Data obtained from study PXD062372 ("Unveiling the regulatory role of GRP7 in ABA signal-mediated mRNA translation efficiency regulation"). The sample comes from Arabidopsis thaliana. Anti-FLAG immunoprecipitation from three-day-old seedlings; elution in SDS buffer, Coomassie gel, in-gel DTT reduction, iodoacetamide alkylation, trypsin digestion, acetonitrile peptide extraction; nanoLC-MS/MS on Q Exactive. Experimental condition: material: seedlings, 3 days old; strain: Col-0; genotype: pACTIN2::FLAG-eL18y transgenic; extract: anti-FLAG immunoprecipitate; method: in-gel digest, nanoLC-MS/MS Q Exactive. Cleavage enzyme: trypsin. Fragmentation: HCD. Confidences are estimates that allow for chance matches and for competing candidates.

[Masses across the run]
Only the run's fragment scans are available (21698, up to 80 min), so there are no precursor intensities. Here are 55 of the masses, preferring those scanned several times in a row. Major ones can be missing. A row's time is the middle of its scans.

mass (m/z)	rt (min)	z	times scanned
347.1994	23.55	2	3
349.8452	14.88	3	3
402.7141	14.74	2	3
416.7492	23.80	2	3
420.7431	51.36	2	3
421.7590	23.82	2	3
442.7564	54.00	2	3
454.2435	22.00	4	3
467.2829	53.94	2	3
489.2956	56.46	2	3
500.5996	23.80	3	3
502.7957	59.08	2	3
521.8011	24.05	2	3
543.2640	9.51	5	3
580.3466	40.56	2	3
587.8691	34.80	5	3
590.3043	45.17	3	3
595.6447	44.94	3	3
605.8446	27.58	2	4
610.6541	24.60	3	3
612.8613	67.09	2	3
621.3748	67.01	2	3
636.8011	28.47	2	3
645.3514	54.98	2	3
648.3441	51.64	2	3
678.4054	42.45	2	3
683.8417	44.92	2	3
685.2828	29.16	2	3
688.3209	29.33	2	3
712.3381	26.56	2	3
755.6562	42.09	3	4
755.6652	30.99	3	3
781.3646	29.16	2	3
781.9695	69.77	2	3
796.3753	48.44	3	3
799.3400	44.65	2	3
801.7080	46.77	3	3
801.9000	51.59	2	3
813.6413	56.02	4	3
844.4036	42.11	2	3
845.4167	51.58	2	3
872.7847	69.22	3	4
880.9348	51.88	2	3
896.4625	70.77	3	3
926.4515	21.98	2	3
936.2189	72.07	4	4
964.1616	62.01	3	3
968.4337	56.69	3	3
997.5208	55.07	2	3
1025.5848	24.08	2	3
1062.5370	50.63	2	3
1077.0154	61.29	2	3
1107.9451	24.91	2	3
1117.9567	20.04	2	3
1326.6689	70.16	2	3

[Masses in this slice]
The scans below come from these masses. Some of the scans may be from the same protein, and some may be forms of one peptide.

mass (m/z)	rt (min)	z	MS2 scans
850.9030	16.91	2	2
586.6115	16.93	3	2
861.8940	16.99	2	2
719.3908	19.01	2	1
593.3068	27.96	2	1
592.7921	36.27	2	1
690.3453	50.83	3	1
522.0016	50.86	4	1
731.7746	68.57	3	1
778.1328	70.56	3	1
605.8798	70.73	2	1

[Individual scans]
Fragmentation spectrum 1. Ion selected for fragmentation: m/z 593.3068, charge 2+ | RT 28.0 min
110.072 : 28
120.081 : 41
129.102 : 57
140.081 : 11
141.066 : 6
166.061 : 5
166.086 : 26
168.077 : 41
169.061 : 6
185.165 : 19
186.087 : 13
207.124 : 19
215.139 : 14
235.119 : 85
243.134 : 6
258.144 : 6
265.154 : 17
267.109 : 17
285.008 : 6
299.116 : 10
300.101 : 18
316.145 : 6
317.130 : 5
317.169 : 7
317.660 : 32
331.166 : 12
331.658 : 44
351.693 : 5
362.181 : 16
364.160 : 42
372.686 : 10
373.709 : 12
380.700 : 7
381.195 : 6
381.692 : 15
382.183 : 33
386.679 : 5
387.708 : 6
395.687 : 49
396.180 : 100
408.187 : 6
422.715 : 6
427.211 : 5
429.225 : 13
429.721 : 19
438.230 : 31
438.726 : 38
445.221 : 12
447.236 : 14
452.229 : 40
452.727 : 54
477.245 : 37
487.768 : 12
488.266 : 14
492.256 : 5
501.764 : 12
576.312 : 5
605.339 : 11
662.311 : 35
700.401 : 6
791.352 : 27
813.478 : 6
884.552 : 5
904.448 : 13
Best hit: QGMKPHELVF [0.95]
Protein: Large ribosomal subunit protein eL6y (RPL6B, Q9C9C6) (or a close relative)
Fragment matches:
110.072,imm H
120.081,imm F
166.086,y1
168.077,b2-H2O
169.061,b2-NH3
186.087,b2
207.124,int(PH-CO)
215.139,int(EL-CO)
235.119,int(PH)
243.134,int(EL)
265.154,y2
267.109,int(HE)
299.116,b3-H2O
300.101,b3-NH3
317.130,b3
331.166,b6-H2O++
331.658,b6-NH3++
364.160,int(PHE)
395.687,b7-H2O++
396.180,b7-NH3++
427.211,b4-H2O
445.221,b4
452.229,b8-H2O++
477.245,int(PHEL)
492.256,y8-NH3++
501.764,b9-H2O++
576.312,int(PHELV)
662.311,b6-NH3
791.352,b7-NH3

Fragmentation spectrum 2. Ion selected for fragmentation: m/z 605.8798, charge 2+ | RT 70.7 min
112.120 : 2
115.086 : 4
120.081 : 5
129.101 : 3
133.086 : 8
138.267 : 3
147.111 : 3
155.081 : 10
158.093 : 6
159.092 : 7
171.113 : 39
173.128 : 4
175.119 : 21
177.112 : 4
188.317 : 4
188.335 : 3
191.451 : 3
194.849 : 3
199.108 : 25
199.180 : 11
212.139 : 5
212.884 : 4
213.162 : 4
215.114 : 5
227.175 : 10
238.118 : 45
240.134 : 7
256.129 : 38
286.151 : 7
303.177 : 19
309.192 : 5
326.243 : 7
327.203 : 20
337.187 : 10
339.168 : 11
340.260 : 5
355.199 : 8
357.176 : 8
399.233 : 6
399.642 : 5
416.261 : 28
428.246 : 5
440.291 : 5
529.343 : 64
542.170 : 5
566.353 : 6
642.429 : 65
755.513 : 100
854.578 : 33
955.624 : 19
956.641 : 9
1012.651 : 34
Best hit: TPGTVLIILAGR [0.99]
Protein: Large ribosomal subunit protein eL6y (RPL6B, Q9C9C6) (or a close relative)
Fragment matches:
155.081,int(PG)
158.093,y1-NH3
171.113,a2
175.119,y1
199.108,b2
199.180,int(LI-CO)
213.162,int(VL)
215.114,y2-NH3
227.175,int(LI)
238.118,b3-H2O
256.129,b3
286.151,y3-NH3
303.177,y3
326.243,int(VLI)
339.168,b4-H2O
340.260,int(LII)
355.199,int(PGTV)
357.176,b4
399.233,y4-NH3
416.261,y4
529.343,y5
642.429,y6
755.513,y7
854.578,y8
955.624,y9
1012.651,y10

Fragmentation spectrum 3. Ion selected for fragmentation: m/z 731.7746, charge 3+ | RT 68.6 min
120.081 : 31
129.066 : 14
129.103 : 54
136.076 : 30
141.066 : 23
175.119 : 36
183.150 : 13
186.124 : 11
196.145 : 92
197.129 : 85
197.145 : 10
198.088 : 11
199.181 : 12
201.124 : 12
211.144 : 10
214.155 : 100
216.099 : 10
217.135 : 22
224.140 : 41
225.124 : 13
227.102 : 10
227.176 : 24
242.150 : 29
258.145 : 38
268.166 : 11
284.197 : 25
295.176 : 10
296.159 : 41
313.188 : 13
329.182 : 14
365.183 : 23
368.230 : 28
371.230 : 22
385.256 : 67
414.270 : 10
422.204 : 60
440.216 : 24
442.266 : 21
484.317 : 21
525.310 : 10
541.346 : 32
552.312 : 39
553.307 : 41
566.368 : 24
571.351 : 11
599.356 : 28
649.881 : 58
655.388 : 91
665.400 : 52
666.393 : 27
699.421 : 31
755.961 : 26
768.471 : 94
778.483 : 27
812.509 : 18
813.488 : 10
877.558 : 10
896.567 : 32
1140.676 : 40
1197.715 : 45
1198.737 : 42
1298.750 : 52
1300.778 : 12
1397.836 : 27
Best hit: QLASGLLLVTGPFKINGVPLR [0.99]
Protein: Large ribosomal subunit protein eL6y (RPL6B, Q9C9C6) (or a close relative)
Fragment matches:
120.081,imm F
175.119,y1
183.150,int(PL-CO)
197.129,int(VP)
198.088,int(ASG-H2O)
199.181,int(LL-CO)
201.124,int(VT)
211.144,int(PL)
214.155,a2
216.099,int(ASG)
224.140,b2-H2O
225.124,b2-NH3
227.176,int(LL)
242.150,b2
258.145,int(SGL)
284.197,int(GLL)
295.176,b3-H2O
296.159,b3-NH3
313.188,b3
329.182,int(LASG)
368.230,y3-NH3
371.230,int(SGLL)
385.256,y3
440.216,b5-NH3
484.317,y4
541.346,y5
552.312,b6-H2O
553.307,b6-NH3
599.356,y11++
649.881,y12++
655.388,y6
665.400,b7-H2O
666.393,b7-NH3
699.421,y13++
755.961,y14++
768.471,y7
778.483,b8-H2O
812.509,y15++
877.558,b9-H2O
896.567,y8
1140.676,y10
1197.715,y11
1298.750,y12
1397.836,y13

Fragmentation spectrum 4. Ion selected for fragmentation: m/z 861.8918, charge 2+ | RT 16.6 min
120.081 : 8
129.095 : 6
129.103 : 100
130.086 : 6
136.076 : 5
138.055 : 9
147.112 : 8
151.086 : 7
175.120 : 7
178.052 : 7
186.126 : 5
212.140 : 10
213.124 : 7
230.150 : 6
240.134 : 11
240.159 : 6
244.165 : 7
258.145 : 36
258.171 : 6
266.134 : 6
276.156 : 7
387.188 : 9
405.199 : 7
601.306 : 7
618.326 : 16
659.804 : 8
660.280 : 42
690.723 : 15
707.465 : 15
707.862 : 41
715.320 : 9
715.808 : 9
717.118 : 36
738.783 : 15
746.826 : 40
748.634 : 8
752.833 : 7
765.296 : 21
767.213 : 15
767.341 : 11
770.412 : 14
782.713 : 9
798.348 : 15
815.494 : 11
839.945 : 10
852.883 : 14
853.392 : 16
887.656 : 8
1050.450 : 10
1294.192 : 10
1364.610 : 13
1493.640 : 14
Best hit: KTEGEFFEAEKEEK plus a sodium ion in place of a proton (+21.982 Da), site not determined [0.40]; or something unlisted [0.60]
Protein: Large ribosomal subunit protein eL6y (RPL6B, Q9C9C6) (or a close relative), if the peptide is right
Fragment matches:
120.081,imm F
129.103,y1-H2O
130.086,y1-NH3
147.112,y1
212.140,b2-H2O
213.124,b2-NH3
230.150,b2
258.145,y2-H2O
276.156,y2
387.188,y3-H2O
405.199,y3
659.804,b11++
715.320,b12-H2O++
715.808,b12-NH3++
852.883,parent-H2O++
853.392,parent-NH3++
1364.610,y11
1493.640,y12

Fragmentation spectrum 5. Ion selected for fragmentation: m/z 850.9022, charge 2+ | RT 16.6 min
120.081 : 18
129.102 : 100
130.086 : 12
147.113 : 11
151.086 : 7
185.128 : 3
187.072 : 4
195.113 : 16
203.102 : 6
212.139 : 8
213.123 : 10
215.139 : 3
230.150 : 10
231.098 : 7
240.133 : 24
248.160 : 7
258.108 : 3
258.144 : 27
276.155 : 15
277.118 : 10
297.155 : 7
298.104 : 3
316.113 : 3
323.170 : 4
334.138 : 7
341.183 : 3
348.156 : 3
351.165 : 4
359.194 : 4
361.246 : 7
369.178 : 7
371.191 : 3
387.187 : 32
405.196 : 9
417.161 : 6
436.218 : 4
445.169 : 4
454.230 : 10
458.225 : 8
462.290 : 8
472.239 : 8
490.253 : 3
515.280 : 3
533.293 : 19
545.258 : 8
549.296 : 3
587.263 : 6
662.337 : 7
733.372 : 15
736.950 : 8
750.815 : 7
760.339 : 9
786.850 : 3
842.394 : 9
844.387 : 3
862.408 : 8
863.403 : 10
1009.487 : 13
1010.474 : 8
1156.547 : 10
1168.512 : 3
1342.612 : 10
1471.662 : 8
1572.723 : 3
Best hit: KTEGEFFEAEKEEK [0.99]
Protein: Large ribosomal subunit protein eL6y (RPL6B, Q9C9C6) (or a close relative)
Fragment matches:
120.081,imm F
129.102,y1-H2O
130.086,y1-NH3
147.113,y1
187.072,int(EG)
203.102,int(TE-CO)
212.139,b2-H2O
213.123,b2-NH3
230.150,b2
231.098,int(TE)
258.144,y2-H2O
276.155,y2
277.118,int(EF)
298.104,int(EGE-H2O)
316.113,int(EGE)
334.138,int(GEF)
341.183,b3-H2O
348.156,int(FEA)
359.194,b3
387.187,y3-H2O
405.196,y3
417.161,int(TEGE)
458.225,int(EAEK)
515.280,y4-H2O
533.293,y4
545.258,b5
662.337,y5
733.372,y6
786.850,y13++
842.394,parent-NH3++
862.408,y7
1009.487,y8
1156.547,y9
1168.512,b10
1342.612,y11
1471.662,y12
1572.723,y13

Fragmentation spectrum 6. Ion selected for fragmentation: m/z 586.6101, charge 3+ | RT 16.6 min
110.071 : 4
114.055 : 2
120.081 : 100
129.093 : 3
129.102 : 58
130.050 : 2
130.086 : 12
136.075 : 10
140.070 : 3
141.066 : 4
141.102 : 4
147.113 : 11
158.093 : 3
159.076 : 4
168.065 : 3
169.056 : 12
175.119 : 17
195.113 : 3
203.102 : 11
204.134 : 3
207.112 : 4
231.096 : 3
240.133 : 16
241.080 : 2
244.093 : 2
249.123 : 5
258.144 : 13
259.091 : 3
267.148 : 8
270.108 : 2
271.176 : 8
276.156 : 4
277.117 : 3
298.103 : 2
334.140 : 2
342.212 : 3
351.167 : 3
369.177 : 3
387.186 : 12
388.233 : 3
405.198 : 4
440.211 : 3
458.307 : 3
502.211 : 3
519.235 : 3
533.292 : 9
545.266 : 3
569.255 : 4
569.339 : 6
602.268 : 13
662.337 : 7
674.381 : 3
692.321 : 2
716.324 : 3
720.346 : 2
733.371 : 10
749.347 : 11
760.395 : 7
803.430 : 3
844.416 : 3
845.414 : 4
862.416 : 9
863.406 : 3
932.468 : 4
Best hit: KTEGE[+57.0215]FFEAEKEEK [0.35]; or KTE[+57.0215]GEFFEAEKEEK [0.30]; or [+57.0215]-KTEGEFFEAEKEEK [0.05]; or something unlisted [0.30]
Protein: Large ribosomal subunit protein eL6y (RPL6B, Q9C9C6) (or a close relative), if the peptide is right
Fragment matches for the first candidate:
120.081,imm F
129.102,y1-H2O
130.086,y1-NH3
147.113,y1
203.102,y3++
231.096,int(TE)
241.080,int(EE-H2O)
244.093,int(GE[+57.0215])
249.123,int(FE-CO)
258.144,y2-H2O
259.091,int(EE)
267.148,y4++
276.156,y2
277.117,int(FE)
334.140,int(E[+57.0215]F)
387.186,y3-H2O
405.198,y3
533.292,y4
602.268,b5
662.337,y5
733.371,y6
749.347,b6
844.416,y7-H2O
862.416,y7

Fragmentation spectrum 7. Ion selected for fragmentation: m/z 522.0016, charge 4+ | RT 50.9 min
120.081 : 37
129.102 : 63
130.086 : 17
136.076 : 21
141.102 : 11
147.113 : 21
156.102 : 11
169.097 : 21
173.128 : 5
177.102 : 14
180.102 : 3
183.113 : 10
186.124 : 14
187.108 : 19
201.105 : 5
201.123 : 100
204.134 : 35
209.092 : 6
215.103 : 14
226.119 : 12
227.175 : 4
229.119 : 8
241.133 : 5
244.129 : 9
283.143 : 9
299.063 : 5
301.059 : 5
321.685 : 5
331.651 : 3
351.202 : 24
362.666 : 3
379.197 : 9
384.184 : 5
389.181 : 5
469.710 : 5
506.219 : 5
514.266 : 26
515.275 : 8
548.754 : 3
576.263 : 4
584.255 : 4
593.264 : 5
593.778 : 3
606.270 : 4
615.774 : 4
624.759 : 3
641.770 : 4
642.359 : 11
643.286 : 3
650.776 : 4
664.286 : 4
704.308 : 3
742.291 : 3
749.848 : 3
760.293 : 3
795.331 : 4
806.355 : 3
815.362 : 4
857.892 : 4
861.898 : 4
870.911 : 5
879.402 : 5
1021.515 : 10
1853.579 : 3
Best hit: VDISGVTLDKFDDKYFGK and a calcium ion in place of two protons (+37.947 Da), position not fixed by the fragments [0.90]
Protein: Large ribosomal subunit protein eL6y (RPL6B, Q9C9C6) (or a close relative)
Fragment matches:
120.081,imm F
129.102,y1-H2O
130.086,y1-NH3
136.076,imm Y
147.113,y1
186.124,y2-H2O
187.108,a2
204.134,y2
215.103,b2
226.119,int(SGV-H2O)
244.129,int(SGV)
321.685,y5++
351.202,y3
379.197,y6++
514.266,y4
584.255,y9-H2O++
593.264,y9++
641.770,y10-H2O++
642.359,y5
650.776,y10++
879.402,y15++

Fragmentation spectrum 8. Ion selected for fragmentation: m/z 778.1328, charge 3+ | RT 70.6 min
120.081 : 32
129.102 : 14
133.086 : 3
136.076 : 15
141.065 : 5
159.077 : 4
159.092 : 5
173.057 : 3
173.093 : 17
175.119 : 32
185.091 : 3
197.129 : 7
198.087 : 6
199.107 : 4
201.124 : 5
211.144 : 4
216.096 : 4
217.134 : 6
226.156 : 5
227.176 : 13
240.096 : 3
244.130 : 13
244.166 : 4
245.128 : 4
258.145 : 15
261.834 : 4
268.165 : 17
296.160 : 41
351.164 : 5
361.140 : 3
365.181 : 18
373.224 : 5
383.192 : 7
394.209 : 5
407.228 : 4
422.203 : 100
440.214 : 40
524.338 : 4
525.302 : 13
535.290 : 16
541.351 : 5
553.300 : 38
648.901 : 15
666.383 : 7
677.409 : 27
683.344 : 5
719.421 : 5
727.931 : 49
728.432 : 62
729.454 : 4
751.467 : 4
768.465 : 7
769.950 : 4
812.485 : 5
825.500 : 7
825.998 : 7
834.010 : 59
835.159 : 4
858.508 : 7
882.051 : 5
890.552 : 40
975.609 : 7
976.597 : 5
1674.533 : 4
Best hit: [-17.0265]-QLASGLLLVTGPFKINGVPLRR [0.90]
Protein: Large ribosomal subunit protein eL6y (RPL6B, Q9C9C6) (or a close relative)
Fragment matches:
120.081,imm F
141.065,int(AS-H2O)
159.077,int(AS)
175.119,y1
197.129,a2
201.124,int(VT)
211.144,int(PL)
217.134,int(PF-CO)
227.176,int(LL)
245.128,int(PF)
258.145,int(SGL)
268.165,a3
296.160,b3
365.181,b4-H2O
373.224,int(PFK)
383.192,b4
422.203,b5-H2O
440.214,b5
525.302,a6
535.290,b6-H2O
541.351,y4
553.300,b6
648.901,y11++
666.383,b7
677.409,y12++
719.421,y13-NH3++
727.931,y13++
728.432,y13++ isotope
768.465,y14-H2O++
825.500,y15-NH3++
825.998,y15-NH3++ isotope
834.010,y15++
890.552,y16++
975.609,y18++

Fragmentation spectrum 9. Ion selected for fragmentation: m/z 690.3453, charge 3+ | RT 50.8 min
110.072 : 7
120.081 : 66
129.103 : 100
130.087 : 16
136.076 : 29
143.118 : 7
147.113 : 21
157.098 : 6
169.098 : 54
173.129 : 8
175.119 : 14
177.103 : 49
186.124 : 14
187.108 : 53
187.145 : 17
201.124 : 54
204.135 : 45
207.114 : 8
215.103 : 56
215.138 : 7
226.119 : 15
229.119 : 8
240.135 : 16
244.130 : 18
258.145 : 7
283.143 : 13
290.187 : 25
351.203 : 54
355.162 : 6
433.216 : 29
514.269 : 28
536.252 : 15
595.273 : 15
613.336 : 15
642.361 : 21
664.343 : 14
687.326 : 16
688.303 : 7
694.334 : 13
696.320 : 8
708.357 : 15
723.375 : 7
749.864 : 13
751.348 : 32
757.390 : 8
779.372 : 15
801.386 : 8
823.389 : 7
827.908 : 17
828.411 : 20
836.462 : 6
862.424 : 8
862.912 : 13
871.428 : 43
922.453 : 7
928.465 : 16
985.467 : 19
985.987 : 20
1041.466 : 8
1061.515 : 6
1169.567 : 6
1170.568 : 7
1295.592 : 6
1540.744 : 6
Relative to scan 7, this peptide measures about 15.96 Da lighter. Recurring here: scan 7's b2, y1, y2, y3, y4 and y5. Shifted by that mass, divided by the ion's charge: that scan's y15++ to 871.428.
Best hit: VDISGVTLDKFDDKYFGK with a sodium ion in place of a proton (+21.982 Da); the site is not settled [0.90]
Protein: Large ribosomal subunit protein eL6y (RPL6B, Q9C9C6) (or a close relative)
Fragment matches:
120.081,imm F
129.103,y1-H2O
130.087,y1-NH3
136.076,imm Y
147.113,y1
157.098,int(GV)
173.129,int(IS-CO)
186.124,y2-H2O
187.108,a2
187.145,int(TL-CO)
201.124,int(IS)
204.135,y2
215.103,b2
215.138,int(TL)
229.119,int(DI)
240.135,int(ISG-H2O)
244.130,int(DK)
258.145,int(ISG)
351.203,y3
514.269,y4
642.361,y5
749.864,y12++
757.390,y6
827.908,y14++
828.411,y14++ isotope
862.424,y15-H2O++
862.912,y15-NH3++
871.428,y15++
1041.466,y8
1169.567,y9
1170.568,y9 isotope

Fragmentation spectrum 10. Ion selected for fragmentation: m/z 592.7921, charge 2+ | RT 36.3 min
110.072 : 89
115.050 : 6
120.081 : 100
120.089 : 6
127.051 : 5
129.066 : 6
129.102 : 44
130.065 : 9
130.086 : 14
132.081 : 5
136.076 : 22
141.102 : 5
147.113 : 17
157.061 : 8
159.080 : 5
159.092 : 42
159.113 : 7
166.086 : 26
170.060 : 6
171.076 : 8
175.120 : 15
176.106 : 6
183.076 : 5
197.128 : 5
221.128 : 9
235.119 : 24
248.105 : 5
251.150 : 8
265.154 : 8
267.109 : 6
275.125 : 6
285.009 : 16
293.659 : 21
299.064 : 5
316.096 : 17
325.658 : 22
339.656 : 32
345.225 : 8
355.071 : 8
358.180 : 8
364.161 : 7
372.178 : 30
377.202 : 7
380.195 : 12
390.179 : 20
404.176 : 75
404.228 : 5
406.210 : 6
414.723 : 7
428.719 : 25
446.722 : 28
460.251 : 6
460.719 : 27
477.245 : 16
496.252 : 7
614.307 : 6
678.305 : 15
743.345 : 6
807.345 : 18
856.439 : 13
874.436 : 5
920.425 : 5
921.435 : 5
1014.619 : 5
Compared with scan 1, this peptide measures about 1.03 Da lighter. Recurring here: scan 1's y1 and y2. Moved by the same mass: scan 1's b3 to 316.096.
Best hit: [-17.0265]-QGM[+15.9949]KPHELVF [0.90]
Protein: Large ribosomal subunit protein eL6y (RPL6B, Q9C9C6) (or a close relative)
Fragment matches:
110.072,imm H
120.081,imm F
166.086,y1
235.119,int(PH)
265.154,y2
267.109,int(HE)
316.096,b3
339.656,b6++
364.161,int(PHE)
380.195,b4-CH4SO
404.176,b7++
460.719,b8++
477.245,b5-CH4SO
614.307,b6-CH4SO
678.305,b6
743.345,b7-CH4SO
807.345,b7
920.425,b8
921.435,b8 isotope

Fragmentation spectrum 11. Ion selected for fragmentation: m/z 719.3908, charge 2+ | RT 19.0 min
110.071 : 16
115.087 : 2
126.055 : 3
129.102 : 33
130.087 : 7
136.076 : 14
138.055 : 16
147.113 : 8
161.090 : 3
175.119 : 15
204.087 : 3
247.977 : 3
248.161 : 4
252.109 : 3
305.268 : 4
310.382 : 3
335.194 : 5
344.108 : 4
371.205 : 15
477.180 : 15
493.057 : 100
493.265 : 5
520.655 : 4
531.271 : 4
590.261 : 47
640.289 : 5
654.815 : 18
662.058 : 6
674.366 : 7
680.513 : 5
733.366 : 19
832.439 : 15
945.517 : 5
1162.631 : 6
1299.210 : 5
Best hit: RVN[+0.9840]QAYVIGTSTK [0.98]
Protein: Large ribosomal subunit protein eL6y (RPL6B, Q9C9C6) (or a close relative)
Fragment matches:
129.102,y1-H2O
130.087,y1-NH3
136.076,imm Y
147.113,y1
248.161,y2
335.194,y3
371.205,b3
493.265,y5
733.366,b6
832.439,b7
945.517,b8

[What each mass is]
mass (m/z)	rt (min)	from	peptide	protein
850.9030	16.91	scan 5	KTEGEFFEAEKEEK	RPL6B (or a close relative)
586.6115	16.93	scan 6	KTEGE[+57.0215]FFEAEKEEK (only a guess)	RPL6B (or a close relative), if the peptide is right
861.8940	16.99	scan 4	KTEGEFFEAEKEEK with a sodium ion in place of a proton (+21.982 Da) (unlocalised) (only a guess)	RPL6B (or a close relative), if the peptide is right
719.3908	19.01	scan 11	RVN[+0.9840]QAYVIGTSTK	RPL6B (or a close relative)
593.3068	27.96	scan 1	QGMKPHELVF	RPL6B (or a close relative)
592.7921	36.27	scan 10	[-17.0265]-QGM[+15.9949]KPHELVF	RPL6B (or a close relative)
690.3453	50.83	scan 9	VDISGVTLDKFDDKYFGK + a sodium ion in place of a proton (+21.982 Da) (site open)	RPL6B (or a close relative)
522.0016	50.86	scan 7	VDISGVTLDKFDDKYFGK with a calcium ion in place of two protons (+37.947 Da); the site is not settled	RPL6B (or a close relative)
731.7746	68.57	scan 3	QLASGLLLVTGPFKINGVPLR	RPL6B (or a close relative)
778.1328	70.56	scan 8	[-17.0265]-QLASGLLLVTGPFKINGVPLRR	RPL6B (or a close relative)
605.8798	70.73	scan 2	TPGTVLIILAGR	RPL6B (or a close relative)

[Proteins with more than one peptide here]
- Scans 1, 2, 3, 5, 7, 8, 9, 10 and 11: 7 peptides of Large ribosomal subunit protein eL6y (RPL6B, Q9C9C6). These scans cover residues 90-101, 112-163, 171-184 and 224-233 of its 233 residues. Each could also come from a close relative. Scans 4 and 6 may belong here too.